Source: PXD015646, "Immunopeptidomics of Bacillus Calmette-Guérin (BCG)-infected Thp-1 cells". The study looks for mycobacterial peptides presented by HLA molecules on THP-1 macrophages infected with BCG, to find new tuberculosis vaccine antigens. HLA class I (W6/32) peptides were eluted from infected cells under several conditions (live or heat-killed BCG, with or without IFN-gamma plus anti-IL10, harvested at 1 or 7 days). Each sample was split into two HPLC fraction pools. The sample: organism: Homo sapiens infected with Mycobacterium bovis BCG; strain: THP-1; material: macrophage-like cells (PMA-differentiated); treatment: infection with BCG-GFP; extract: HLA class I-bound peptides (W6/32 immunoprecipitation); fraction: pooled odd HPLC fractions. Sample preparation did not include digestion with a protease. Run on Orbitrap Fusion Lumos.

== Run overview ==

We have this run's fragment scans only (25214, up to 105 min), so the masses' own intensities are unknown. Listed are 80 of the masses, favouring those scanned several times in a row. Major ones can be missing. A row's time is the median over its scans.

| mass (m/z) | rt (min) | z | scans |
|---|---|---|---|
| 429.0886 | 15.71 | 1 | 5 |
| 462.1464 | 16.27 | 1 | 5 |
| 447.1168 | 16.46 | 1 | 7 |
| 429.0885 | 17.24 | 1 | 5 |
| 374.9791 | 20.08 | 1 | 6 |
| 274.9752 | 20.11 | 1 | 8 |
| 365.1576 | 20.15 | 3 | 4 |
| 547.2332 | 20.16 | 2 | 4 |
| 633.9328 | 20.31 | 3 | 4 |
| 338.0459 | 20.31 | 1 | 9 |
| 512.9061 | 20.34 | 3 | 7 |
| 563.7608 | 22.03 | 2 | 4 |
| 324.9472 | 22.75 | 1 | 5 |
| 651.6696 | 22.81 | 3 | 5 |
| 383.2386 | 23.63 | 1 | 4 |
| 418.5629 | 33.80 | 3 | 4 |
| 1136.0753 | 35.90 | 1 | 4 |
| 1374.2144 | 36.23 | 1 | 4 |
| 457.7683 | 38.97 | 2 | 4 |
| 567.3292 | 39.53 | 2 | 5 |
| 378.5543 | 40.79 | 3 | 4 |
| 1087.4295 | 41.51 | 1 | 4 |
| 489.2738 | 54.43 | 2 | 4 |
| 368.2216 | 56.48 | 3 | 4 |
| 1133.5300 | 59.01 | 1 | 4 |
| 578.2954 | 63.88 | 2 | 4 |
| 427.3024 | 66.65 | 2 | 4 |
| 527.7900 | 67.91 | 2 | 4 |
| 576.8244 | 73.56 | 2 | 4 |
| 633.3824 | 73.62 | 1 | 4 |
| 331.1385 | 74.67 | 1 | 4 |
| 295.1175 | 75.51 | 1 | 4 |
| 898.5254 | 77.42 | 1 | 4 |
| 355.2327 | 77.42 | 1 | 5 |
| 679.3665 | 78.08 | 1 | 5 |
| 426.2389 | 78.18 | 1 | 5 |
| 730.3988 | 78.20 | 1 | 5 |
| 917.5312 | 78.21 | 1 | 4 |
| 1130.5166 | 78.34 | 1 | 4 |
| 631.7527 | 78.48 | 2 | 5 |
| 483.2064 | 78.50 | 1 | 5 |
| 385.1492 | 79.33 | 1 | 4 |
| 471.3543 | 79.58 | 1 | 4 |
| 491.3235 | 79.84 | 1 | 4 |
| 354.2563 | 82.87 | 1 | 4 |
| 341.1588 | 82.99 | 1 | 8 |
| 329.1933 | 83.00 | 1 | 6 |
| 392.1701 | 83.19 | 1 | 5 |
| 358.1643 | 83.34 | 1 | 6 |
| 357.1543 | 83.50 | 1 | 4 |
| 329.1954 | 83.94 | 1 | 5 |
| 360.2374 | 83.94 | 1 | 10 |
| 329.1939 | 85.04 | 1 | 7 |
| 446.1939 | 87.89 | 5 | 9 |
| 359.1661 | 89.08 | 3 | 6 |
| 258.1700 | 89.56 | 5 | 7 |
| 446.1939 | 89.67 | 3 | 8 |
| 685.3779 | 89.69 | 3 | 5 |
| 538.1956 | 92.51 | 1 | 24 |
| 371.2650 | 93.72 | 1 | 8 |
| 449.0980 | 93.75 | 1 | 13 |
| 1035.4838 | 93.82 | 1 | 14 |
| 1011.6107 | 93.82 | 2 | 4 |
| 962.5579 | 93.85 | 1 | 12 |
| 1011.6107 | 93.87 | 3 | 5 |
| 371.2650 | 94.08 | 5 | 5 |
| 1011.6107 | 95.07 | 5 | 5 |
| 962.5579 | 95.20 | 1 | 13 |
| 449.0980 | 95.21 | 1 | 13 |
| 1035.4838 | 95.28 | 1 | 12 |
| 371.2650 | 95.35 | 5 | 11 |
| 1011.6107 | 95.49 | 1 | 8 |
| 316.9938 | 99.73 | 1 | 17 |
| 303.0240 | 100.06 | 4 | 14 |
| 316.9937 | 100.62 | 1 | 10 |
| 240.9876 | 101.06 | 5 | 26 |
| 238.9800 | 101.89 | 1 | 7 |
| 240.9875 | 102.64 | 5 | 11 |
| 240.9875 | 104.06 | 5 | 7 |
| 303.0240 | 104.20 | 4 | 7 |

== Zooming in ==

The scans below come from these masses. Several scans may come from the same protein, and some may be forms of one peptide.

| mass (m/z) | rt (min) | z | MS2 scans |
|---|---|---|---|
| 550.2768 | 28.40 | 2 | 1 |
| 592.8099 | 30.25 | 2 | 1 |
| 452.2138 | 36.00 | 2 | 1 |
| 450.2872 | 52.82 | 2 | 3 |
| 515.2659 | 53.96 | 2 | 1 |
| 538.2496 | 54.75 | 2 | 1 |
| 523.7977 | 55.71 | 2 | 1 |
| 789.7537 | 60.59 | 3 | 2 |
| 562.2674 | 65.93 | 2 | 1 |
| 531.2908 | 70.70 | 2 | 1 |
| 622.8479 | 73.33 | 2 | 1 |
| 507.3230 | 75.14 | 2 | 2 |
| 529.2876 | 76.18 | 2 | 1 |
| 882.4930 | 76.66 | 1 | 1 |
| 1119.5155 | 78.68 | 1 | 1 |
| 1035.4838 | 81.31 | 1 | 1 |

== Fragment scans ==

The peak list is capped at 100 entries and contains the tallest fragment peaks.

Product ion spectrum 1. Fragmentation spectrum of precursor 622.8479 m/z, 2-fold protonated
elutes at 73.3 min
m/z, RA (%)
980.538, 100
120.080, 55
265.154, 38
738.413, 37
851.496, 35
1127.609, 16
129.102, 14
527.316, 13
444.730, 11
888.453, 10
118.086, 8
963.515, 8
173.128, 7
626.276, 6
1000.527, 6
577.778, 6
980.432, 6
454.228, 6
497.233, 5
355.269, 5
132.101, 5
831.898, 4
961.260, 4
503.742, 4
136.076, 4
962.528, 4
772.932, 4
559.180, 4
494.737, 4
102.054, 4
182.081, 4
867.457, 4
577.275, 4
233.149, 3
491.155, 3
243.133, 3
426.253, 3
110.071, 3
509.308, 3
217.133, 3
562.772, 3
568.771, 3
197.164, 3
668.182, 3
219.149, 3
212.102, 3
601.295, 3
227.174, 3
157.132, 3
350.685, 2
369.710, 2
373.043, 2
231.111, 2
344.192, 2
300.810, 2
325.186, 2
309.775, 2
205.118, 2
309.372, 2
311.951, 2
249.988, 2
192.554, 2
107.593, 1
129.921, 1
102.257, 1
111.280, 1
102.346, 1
Peptide: KLIGDPNLEFV (prob. 0.99)
Source protein: GTP-binding nuclear protein Ran (RAN, P62826, Homo sapiens)
Annotated peaks:
ion	m/z
imm. E	102.054
y1	118.086
imm. F	120.080
internal-PN	212.102
internal-LI	227.174
internal-LE	243.133
y2	265.154
internal-PNL	325.186
b3	355.269
b7++	369.710
b8++	426.253
internal-PNLE	454.228
b5-H2O	509.308
b5	527.316
internal-PNLEF	601.295
b7	738.413
b8	851.496
b9-H2O	962.528
b9-NH3	963.515
b9	980.538
b10	1127.609

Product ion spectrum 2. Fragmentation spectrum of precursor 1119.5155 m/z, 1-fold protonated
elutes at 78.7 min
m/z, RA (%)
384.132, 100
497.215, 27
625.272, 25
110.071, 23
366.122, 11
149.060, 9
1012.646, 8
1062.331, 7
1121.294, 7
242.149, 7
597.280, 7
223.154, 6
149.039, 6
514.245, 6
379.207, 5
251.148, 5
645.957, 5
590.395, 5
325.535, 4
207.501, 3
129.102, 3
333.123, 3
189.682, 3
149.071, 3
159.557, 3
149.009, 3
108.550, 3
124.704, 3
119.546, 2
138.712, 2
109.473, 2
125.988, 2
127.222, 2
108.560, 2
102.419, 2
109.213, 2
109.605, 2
Peptide: DMHIQITDF (prob. 0.90)
Source protein: 3-phosphoinositide-dependent protein kinase 1 (PDPK1, O15530, Homo sapiens)
Annotated peaks:
ion	m/z
imm. H	110.071
internal-IQ	242.149
internal-HIQ	379.207
b3	384.132
b4	497.215
a5	597.280
b5	625.272

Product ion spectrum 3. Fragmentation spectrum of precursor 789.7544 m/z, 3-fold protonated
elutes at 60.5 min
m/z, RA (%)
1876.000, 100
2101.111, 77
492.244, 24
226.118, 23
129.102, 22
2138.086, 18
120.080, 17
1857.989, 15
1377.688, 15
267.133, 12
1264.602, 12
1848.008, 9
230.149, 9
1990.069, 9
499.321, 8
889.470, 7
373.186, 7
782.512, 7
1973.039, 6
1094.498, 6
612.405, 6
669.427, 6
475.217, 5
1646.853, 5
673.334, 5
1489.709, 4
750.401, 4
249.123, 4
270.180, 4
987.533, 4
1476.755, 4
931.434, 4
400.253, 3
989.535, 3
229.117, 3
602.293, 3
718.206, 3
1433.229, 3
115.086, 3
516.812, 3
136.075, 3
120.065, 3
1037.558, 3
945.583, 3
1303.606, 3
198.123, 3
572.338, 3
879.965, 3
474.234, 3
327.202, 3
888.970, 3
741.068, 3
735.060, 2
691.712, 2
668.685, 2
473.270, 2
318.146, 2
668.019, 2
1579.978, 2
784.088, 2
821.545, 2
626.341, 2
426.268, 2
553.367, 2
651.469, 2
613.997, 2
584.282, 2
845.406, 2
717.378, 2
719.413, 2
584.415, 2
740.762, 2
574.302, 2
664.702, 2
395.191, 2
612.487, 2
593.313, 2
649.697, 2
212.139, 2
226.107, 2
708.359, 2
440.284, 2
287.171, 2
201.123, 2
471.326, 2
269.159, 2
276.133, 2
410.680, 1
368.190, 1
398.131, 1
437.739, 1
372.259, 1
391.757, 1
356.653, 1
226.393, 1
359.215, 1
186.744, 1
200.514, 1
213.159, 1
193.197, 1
Peptide: TKGLVLGIYSKEKEDDVPQFT (prob. 0.99)
Source protein: Cytosol aminopeptidase (LAP3, P28838, Homo sapiens)
Annotated peaks:
ion	m/z
y1	120.065
imm. F	120.080
imm. Y	136.075
internal-PQ-CO	198.123
b2-H2O	212.139
internal-LV	213.159
internal-PQ	226.118
b2	230.149
y2-H2O	249.123
y2	267.133
b3-H2O	269.159
internal-GLV	270.180
internal-QF	276.133
b3	287.171
a4	372.259
internal-PQF	373.186
b8++	391.757
y3	395.191
b4	400.253
a5	471.326
internal-SKEK	473.270
y4-H2O	474.234
y4-NH3	475.217
y4	492.244
b5	499.321
b10++	516.812
b11-NH3++	572.338
a6	584.415
b6	612.405
b7	669.427
b8	782.512
b16-H2O++	879.965
b16++	888.970
a17	1848.008
b17-H2O	1857.989
b17	1876.000
b18	1973.039
b19	2101.111
y19	2138.086

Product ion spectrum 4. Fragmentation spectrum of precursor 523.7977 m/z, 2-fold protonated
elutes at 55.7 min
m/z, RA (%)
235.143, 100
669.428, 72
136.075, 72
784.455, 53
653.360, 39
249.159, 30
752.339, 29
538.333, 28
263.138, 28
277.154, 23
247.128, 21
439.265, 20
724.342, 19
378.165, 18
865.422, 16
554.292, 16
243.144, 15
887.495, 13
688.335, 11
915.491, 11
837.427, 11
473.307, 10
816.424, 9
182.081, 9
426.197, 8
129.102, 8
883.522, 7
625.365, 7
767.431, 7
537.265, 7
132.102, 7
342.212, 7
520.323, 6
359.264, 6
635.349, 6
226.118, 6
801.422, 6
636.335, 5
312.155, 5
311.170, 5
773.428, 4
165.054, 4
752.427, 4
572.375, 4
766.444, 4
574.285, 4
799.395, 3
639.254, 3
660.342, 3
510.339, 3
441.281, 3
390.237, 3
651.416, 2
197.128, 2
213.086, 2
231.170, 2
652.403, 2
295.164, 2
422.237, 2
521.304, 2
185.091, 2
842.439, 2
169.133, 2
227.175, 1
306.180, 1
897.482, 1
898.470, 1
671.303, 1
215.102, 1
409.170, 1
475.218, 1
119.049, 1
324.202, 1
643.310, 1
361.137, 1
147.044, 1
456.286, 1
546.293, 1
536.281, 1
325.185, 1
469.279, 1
Peptide: YVDPVNKVL (prob. 0.99)
Source protein: 3-phosphoinositide-dependent protein kinase 1 (PDPK1, O15530, Homo sapiens)
Annotated peaks:
ion	m/z
y1	132.102
imm. Y	136.075
internal-PV-CO	169.133
internal-DP-CO	185.091
internal-PV	197.128
internal-DP	213.086
internal-VD	215.102
y2	231.170
a2	235.143
internal-NK	243.144
b2	263.138
internal-PVN	311.170
internal-VDP	312.155
internal-VNK	342.212
y3	359.264
b3	378.165
internal-DPVN	426.197
internal-PVNK	439.265
internal-VNKV	441.281
y4	473.307
b4	475.218
internal-PVNKV	538.333
a5	546.293
y5	572.375
b5	574.285
y6-NH3	652.403
y6	669.428
b6-NH3	671.303
b6	688.335
y7-H2O	766.444
y7-NH3	767.431
y7	784.455
b7-NH3	799.395
b7	816.424
y8	883.522
a8	887.495
b8-H2O	897.482
b8-NH3	898.470
b8	915.491

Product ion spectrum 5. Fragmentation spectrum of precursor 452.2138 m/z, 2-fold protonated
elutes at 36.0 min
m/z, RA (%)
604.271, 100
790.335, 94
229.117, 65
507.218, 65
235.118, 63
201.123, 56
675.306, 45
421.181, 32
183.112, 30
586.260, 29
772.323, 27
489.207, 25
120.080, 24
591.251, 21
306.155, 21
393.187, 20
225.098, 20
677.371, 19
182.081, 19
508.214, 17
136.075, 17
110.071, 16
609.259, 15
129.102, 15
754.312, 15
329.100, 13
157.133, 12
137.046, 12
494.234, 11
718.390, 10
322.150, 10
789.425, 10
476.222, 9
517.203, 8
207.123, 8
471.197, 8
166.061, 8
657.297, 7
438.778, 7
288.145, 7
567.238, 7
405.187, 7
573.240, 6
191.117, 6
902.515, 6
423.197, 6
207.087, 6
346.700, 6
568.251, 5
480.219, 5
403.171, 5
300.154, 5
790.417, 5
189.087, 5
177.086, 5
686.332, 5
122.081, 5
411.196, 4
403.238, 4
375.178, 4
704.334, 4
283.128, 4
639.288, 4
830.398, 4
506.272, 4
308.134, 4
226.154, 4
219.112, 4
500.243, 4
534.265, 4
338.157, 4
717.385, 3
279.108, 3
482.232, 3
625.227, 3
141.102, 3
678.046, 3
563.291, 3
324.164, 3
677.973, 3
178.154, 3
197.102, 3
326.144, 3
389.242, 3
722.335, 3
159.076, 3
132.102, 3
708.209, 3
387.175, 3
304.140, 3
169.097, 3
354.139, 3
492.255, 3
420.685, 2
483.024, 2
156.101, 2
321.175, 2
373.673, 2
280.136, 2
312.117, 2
Peptide: LDAPHSTY (prob. 0.99)
Source protein: Syntaxin-binding protein 2 (STXBP2, Q15833, Homo sapiens)
Annotated peaks:
ion	m/z
imm. H	110.071
imm. Y	136.075
internal-AP-CO	141.102
internal-AP	169.097
y1	182.081
internal-ST	189.087
internal-HS-CO	197.102
a2	201.123
internal-HS-H2O	207.087
internal-PH-CO	207.123
internal-HS	225.098
b2	229.117
internal-PH	235.118
y2	283.128
b3	300.154
internal-PHS-H2O	304.140
internal-APH	306.155
internal-HST-H2O	308.134
internal-PHS	322.150
internal-HST	326.144
y6++	338.157
internal-APHS	393.187
internal-DAPH	421.181
internal-PHST	423.197
y4-H2O	489.207
a5	506.272
y4	507.218
b5	534.265
y5-H2O	586.260
y5	604.271
y6-H2O	657.297
y6	675.306
b7-H2O	704.334
y7-H2O	772.323
y7	790.335

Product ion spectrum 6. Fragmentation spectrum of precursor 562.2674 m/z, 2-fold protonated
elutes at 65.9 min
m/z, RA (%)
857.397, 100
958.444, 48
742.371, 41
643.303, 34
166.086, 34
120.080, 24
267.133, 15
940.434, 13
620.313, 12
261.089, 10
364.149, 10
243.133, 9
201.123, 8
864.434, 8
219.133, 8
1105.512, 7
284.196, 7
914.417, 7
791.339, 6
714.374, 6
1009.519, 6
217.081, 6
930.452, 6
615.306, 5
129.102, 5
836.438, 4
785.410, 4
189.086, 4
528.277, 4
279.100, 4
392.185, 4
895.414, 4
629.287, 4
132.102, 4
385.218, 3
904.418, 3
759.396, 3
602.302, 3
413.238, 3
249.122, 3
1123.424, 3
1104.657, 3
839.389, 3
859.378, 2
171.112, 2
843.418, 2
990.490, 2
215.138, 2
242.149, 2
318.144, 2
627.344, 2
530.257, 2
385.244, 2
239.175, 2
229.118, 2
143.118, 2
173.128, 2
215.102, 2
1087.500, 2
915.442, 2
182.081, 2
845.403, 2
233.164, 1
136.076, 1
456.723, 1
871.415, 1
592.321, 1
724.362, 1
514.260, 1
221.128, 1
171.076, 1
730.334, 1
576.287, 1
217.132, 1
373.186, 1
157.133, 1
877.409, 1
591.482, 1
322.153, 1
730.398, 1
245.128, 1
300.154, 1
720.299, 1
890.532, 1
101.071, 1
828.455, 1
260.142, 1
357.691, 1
Peptide: DIREEVDTF (prob. 0.99)
Source protein: Cytochrome P450 4V2 (CYP4V2, Q6ZWL3, Homo sapiens)
Annotated peaks:
ion	m/z
imm. F	120.080
y1	166.086
internal-DT-CO	189.086
a2	201.123
internal-VD	215.102
internal-DT	217.081
b2	229.118
y2-H2O	249.122
y2	267.133
b5++	322.153
y3-H2O	364.149
b3	385.218
b4	514.260
internal-IREE	528.277
a5	615.306
b5	643.303
a6	714.374
b6-H2O	724.362
b6	742.371
b7-H2O	839.389
b7	857.397
y7-H2O	877.409
y7	895.414
a8	930.452
b8-H2O	940.434
b8	958.444
y8-H2O	990.490

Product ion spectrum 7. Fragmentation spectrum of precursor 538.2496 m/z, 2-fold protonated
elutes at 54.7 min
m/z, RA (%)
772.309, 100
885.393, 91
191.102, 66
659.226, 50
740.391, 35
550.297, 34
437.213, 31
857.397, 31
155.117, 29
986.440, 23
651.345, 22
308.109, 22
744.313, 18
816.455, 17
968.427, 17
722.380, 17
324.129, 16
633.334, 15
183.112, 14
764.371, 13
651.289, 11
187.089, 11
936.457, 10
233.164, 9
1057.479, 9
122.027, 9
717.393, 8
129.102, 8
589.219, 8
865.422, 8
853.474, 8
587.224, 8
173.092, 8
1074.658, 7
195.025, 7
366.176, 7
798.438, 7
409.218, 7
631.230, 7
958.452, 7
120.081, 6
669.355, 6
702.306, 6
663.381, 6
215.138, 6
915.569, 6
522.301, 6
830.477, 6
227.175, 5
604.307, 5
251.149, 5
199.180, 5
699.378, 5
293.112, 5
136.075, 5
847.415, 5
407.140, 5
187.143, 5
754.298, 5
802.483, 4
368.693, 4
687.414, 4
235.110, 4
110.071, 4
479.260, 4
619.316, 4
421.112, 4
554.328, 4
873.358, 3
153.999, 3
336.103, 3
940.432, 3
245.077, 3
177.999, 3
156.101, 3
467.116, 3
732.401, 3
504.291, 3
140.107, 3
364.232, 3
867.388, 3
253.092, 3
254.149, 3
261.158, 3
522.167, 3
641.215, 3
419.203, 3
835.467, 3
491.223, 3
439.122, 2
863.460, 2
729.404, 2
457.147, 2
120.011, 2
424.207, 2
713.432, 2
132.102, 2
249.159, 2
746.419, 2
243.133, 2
Peptide: no reliable match

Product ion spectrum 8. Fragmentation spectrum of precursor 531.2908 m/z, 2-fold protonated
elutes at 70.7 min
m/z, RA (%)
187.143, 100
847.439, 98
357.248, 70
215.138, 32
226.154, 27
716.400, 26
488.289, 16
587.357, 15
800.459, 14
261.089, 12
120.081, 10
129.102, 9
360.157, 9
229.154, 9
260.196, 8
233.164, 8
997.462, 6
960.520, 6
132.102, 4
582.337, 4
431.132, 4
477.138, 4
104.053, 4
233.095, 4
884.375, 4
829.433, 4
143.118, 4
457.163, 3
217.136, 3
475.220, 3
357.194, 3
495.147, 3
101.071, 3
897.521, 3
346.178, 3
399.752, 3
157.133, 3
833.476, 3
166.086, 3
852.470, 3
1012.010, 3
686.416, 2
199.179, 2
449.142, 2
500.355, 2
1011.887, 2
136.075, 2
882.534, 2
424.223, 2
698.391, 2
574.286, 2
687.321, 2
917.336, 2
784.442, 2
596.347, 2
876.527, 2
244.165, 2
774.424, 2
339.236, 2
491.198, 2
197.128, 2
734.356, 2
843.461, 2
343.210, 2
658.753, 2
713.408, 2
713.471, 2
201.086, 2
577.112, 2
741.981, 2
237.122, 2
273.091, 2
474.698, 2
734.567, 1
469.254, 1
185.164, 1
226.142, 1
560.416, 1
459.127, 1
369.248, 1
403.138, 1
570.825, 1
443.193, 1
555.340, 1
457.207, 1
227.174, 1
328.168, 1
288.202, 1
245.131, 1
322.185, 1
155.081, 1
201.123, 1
Peptide: TLMEVMPKI (prob. 0.99)
Source protein: Cytoplasmic FMR1-interacting protein 1 (CYFIP1, Q7L576, Homo sapiens)
Annotated peaks:
ion	m/z
imm. M	104.053
y1	132.102
a2	187.143
b2-H2O	197.128
b2	215.138
internal-LM-CO	217.136
internal-PK	226.154
internal-ME-CO	233.095
internal-LM	245.131
y2	260.196
internal-ME	261.089
b3-H2O	328.168
y3-H2O	339.236
b3	346.178
internal-MPK	357.194
y3	357.248
internal-MEV	360.157
y7++	424.223
b4-H2O	457.207
b4	475.220
y4	488.289
internal-MEVM	491.198
b5	574.286
y5	587.357
b6-H2O	687.321
y6-H2O	698.391
y6	716.400
y7-H2O	829.433
y7	847.439
y8	960.520

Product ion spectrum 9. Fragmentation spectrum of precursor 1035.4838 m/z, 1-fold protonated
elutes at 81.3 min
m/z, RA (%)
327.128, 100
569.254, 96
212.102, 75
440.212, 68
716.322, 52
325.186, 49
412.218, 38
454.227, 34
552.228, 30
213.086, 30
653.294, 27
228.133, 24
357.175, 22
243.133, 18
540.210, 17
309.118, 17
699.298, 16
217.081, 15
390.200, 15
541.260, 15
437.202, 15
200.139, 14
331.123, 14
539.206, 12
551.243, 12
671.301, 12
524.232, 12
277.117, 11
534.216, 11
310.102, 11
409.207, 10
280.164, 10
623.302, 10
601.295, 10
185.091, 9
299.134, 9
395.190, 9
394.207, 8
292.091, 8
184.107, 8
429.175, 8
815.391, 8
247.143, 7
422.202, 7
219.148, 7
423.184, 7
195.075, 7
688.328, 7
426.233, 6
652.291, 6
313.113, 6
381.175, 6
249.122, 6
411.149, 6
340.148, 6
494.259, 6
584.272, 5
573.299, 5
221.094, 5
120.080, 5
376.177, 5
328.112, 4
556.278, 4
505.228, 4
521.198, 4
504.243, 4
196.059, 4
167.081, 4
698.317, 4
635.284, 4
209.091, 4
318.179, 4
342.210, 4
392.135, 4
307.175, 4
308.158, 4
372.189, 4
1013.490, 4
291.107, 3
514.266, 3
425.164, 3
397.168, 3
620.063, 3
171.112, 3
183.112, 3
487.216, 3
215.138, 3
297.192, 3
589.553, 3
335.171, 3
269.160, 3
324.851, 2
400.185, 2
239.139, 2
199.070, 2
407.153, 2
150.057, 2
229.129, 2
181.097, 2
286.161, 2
Peptide: DPNLEFVAM (prob. 0.99)
Source protein: GTP-binding nuclear protein Ran (RAN, P62826, Homo sapiens)
Annotated peaks:
ion	m/z
imm. F	120.080
y1	150.057
a2	185.091
b2	213.086
y2	221.094
a3	299.134
internal-FVA	318.179
internal-PNL	325.186
b3	327.128
internal-NLE	357.175
internal-LEF-H2O	372.189
internal-LEF	390.200
a4	412.218
b4-H2O	422.202
b4-NH3	423.184
b4	440.212
internal-PNLE	454.227
internal-NLEF	504.243
a5	541.260
b5-H2O	551.243
b5-NH3	552.228
b5	569.254
internal-PNLEF	601.295
a6	688.328
b6-H2O	698.317
b6-NH3	699.298
b6	716.322
b7	815.391

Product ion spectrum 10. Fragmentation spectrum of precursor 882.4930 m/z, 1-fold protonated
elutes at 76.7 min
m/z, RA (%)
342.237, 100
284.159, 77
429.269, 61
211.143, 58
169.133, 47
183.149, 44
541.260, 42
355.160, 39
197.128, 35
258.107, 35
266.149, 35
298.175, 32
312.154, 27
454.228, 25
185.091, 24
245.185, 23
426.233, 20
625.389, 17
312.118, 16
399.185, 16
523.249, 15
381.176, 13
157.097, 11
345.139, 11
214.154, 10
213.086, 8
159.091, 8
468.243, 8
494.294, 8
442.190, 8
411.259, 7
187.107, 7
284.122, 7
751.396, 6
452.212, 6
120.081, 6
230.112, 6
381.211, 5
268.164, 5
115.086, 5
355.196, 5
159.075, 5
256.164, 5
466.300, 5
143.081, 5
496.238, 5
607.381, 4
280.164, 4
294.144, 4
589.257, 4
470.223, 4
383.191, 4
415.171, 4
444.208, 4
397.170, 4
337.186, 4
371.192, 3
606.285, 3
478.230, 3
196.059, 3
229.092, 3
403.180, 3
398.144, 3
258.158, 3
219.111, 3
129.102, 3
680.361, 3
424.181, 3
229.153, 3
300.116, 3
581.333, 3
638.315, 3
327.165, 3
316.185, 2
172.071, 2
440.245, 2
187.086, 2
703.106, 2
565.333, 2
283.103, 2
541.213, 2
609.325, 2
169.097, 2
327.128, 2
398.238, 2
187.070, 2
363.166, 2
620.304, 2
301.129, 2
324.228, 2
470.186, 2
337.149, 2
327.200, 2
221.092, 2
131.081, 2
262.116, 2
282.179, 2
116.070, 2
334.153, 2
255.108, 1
Peptide: AADPVSPLL (prob. 0.99)
Source protein: Syntaxin-binding protein 2 (STXBP2, Q15833, Homo sapiens)
Annotated peaks:
ion	m/z
a2	115.086
b2	143.081
a3	230.112
y2	245.185
b3	258.107
internal-PVS-H2O	266.149
internal-SPL-H2O	280.164
internal-ADP	284.122
internal-PVS	284.159
internal-SPL	298.175
internal-DPV	312.154
y3-H2O	324.228
a4	327.165
b4-H2O	337.149
y3	342.237
b4	355.160
internal-PVSP	381.211
internal-ADPV	383.191
internal-DPVS	399.185
y4-H2O	411.259
a5	426.233
y4	429.269
b5	454.228
internal-PVSPL	494.294
b6-H2O	523.249
b6	541.260
y6-H2O	607.381
b7-H2O	620.304
y6	625.389
b7	638.315
b8	751.396

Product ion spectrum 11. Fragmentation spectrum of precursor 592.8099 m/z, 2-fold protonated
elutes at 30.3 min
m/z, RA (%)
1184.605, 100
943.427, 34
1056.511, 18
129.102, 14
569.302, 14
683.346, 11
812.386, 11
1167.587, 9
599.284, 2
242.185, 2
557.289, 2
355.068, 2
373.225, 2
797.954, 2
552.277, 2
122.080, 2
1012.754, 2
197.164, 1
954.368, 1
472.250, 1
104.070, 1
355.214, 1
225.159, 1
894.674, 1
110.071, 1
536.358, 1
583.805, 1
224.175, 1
Peptide: KLMENPPREA (prob. 0.99)
Source protein: Thyrotroph embryonic factor (TEF, Q10587, Homo sapiens)
Annotated peaks:
ion	m/z
b2-H2O	224.175
b2-NH3	225.159
b2	242.185
b3-H2O	355.214
b3	373.225
y4	472.250
y5-NH3	552.277
y5	569.302
precursor-H2O++	583.805
b5-NH3	599.284
y6	683.346
y7	812.386
y8	943.427
y9	1056.511
precursor	1184.605

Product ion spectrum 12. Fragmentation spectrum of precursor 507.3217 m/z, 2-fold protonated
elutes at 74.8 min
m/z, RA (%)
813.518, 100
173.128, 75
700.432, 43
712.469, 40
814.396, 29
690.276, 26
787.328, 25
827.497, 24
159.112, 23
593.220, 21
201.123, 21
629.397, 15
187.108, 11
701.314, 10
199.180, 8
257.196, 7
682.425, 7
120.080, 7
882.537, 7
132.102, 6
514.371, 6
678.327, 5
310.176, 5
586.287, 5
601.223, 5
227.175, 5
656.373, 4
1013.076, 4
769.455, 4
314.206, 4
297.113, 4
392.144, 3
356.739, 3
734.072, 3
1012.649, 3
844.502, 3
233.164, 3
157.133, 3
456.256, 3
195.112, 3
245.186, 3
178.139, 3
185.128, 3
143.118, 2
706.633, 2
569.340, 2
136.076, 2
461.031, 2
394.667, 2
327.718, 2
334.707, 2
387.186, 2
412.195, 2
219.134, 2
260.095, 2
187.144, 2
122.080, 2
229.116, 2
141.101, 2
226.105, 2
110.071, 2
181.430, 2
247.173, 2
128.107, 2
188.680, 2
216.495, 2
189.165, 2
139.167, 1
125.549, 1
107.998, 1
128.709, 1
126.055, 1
Peptide: SILADRILL (prob. 0.99)
Source protein: Protein transport protein Sec23B (SEC23B, Q15437, Homo sapiens) (or a close relative)
Annotated peaks:
ion	m/z
y1	132.102
internal-LA-CO	157.133
a2	173.128
internal-LA	185.128
b2	201.123
y2-H2O	227.175
y2	245.186
b3	314.206
internal-LADR	456.256
y4	514.371
y5	629.397
b6	656.373
y6-H2O	682.425
y6	700.432
b7	769.455
y7	813.518
b8	882.537

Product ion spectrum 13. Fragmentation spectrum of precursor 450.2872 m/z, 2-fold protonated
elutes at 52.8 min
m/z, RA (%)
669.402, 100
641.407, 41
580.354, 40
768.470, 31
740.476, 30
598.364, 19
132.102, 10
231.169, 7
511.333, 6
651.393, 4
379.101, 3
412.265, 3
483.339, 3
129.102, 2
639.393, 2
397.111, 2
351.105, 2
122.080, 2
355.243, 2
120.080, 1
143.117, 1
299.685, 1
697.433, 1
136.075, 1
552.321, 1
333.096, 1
Peptide: RVVGVSAVL (prob. 0.99)
Source protein: GPN-loop GTPase 1 (GPN1, Q9HCN4, Homo sapiens)
Annotated peaks:
ion	m/z
y1	132.102
y2	231.169
b6++	299.685
b3	355.243
b4	412.265
a5	483.339
b5	511.333
b6-H2O	580.354
b6	598.364
a7	641.407
b7-H2O	651.393
b7	669.402
a8	740.476
b8	768.470

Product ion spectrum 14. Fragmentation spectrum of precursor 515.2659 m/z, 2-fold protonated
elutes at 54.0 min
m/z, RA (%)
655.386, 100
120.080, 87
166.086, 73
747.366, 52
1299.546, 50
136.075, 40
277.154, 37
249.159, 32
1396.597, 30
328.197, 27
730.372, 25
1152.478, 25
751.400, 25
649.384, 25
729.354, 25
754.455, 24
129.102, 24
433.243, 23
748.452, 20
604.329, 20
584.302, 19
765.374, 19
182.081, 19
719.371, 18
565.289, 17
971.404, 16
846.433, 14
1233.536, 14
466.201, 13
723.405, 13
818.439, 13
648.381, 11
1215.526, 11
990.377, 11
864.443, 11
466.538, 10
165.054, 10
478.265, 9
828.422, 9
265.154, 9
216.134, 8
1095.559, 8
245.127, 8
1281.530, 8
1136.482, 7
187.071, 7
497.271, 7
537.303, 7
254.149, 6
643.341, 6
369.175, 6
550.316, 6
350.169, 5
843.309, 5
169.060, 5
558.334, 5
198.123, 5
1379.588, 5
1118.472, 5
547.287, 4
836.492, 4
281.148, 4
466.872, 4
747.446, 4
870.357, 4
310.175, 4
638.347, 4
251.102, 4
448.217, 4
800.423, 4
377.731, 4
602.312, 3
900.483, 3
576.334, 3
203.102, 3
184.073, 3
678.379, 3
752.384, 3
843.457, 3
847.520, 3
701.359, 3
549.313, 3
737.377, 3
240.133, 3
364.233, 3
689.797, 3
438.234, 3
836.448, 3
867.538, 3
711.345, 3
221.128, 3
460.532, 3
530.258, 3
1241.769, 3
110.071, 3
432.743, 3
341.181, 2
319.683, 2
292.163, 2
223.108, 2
Peptide: EGISKSYVF (prob. 0.99)
Source protein: Protein transport protein Sec23B (SEC23B, Q15437, Homo sapiens) (or a close relative)
Annotated peaks:
ion	m/z
imm. F	120.080
imm. Y	136.075
y1	166.086
b2-H2O	169.060
b2	187.071
y2	265.154
internal-SYV	350.169
b4-H2O	369.175
internal-KSYV	478.265
b5-H2O	497.271
b6-H2O	584.302
b6	602.312
y5	643.341
y6	730.372
a7	737.377
b7-H2O	747.366
b7	765.374
a8	836.448
y7	843.457
b8-H2O	846.433
b8	864.443
y8	900.483
Probable co-eluting peptide: ILHANVVVY (2+), giving y1 182.081, y2 281.148, b3 364.233, b5 549.313, b6 648.381, b7 747.446

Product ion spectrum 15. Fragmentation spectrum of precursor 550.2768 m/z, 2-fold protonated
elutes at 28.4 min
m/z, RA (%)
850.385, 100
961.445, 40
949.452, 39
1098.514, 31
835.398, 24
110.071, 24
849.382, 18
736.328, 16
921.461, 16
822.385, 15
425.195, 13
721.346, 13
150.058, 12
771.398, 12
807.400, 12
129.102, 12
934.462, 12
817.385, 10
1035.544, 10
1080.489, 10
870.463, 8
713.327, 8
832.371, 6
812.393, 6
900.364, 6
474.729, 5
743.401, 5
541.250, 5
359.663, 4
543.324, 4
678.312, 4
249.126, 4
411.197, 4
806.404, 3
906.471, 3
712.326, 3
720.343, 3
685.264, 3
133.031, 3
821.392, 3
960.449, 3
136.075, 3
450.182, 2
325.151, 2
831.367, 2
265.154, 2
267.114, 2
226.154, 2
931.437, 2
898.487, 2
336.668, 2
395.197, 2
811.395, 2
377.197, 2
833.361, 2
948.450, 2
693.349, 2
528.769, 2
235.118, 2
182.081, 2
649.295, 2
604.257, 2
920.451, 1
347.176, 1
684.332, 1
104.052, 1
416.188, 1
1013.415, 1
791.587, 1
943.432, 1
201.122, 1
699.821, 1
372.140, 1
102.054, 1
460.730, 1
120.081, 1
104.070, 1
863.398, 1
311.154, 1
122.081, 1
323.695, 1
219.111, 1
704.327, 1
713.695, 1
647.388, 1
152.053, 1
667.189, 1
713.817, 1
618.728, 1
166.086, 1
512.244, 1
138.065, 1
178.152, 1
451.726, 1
Peptide: HM[+15.9949]RAHSVVF (prob. 0.98)
Source protein: Zinc finger protein 516 (ZNF516, Q92618, Homo sapiens)
Annotated peaks:
ion	m/z
imm. M	104.052
imm. H	110.071
imm. F	120.081
y1	166.086
y2	265.154
b5++	325.151
b6-H2O++	359.663
b4	512.244
b5	649.295
b6	736.328
b7-CH4SO	771.398
a7	807.400
b7-H2O	817.385
b7	835.398
b8-CH4SO	870.463
y8-CH4SO	898.487
a8	906.471
b8	934.462

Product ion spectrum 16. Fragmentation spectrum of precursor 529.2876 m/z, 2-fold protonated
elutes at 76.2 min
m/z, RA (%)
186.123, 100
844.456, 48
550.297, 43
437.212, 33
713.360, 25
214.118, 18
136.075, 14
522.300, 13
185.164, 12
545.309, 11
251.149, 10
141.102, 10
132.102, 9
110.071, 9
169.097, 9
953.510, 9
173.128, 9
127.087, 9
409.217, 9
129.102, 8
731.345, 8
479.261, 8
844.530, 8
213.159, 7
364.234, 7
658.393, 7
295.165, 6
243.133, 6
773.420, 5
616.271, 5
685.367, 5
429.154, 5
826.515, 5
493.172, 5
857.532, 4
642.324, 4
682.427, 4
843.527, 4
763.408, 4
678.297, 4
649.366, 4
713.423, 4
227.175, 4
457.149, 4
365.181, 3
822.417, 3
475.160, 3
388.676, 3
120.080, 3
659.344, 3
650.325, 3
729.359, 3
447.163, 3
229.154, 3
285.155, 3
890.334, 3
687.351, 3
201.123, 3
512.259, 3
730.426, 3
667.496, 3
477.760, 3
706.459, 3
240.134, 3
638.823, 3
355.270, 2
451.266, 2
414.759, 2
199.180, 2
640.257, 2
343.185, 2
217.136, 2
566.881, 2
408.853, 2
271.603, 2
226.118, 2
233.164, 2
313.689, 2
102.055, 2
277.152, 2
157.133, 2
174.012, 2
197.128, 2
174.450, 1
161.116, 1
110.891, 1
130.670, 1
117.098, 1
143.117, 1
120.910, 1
Peptide: NVADLHLYL (prob. 0.99)
Source protein: Glycine--tRNA ligase (GARS1, P41250, Homo sapiens)
Annotated peaks:
ion	m/z
imm. H	110.071
y1	132.102
imm. Y	136.075
a2	186.123
b2	214.118
y2-H2O	277.152
b3	285.155
y2	295.165
internal-LHL	364.234
internal-ADLH	437.212
internal-DLHL	479.261
y4	545.309
b6	650.325
y5	658.393
b7	763.408
y6	773.420
y7	844.456

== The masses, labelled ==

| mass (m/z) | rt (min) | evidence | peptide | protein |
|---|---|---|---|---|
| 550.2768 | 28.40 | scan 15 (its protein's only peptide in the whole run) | HM[+15.9949]RAHSVVF | ZNF516 (rests on one peptide) |
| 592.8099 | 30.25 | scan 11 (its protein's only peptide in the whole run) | KLMENPPREA | TEF (rests on one peptide) |
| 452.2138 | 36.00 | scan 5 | LDAPHSTY | STXBP2 |
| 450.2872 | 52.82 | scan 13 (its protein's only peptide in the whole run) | RVVGVSAVL | GPN1 (rests on one peptide) |
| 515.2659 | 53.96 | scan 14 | EGISKSYVF | SEC23B (or a close relative) |
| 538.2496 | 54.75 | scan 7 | no label | - |
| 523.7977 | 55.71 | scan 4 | YVDPVNKVL | PDPK1 |
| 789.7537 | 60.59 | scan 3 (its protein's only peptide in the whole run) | TKGLVLGIYSKEKEDDVPQFT | LAP3 (rests on one peptide) |
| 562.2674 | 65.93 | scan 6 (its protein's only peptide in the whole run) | DIREEVDTF | CYP4V2 (rests on one peptide) |
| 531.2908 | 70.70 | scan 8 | TLMEVMPKI | CYFIP1 |
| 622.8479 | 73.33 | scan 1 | KLIGDPNLEFV | RAN |
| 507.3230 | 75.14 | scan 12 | SILADRILL | SEC23B (or a close relative) |
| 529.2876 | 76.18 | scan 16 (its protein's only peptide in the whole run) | NVADLHLYL | GARS1 (rests on one peptide) |
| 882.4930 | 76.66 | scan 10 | AADPVSPLL | STXBP2 |
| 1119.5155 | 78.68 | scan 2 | DMHIQITDF | PDPK1 |
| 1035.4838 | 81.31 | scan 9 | DPNLEFVAM | RAN |

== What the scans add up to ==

- Scans 1 and 9: 2 peptides of GTP-binding nuclear protein Ran (RAN, P62826, Homo sapiens). These scans cover residues 167-179 of its 216 residues.
- Scans 2 and 4: 2 peptides of 3-phosphoinositide-dependent protein kinase 1 (PDPK1, O15530, Homo sapiens). These scans cover residues 216-224 and 486-494 of its 556 residues.
- Scans 5 and 10: 2 peptides of Syntaxin-binding protein 2 (STXBP2, Q15833, Homo sapiens). These scans cover residues 147-154 and 236-244 of its 593 residues.
- Scans 12 and 14: 2 peptides of Protein transport protein Sec23B (SEC23B, Q15437, Homo sapiens). These scans cover residues 181-189 and 643-651 of its 767 residues. Each could also come from a close relative.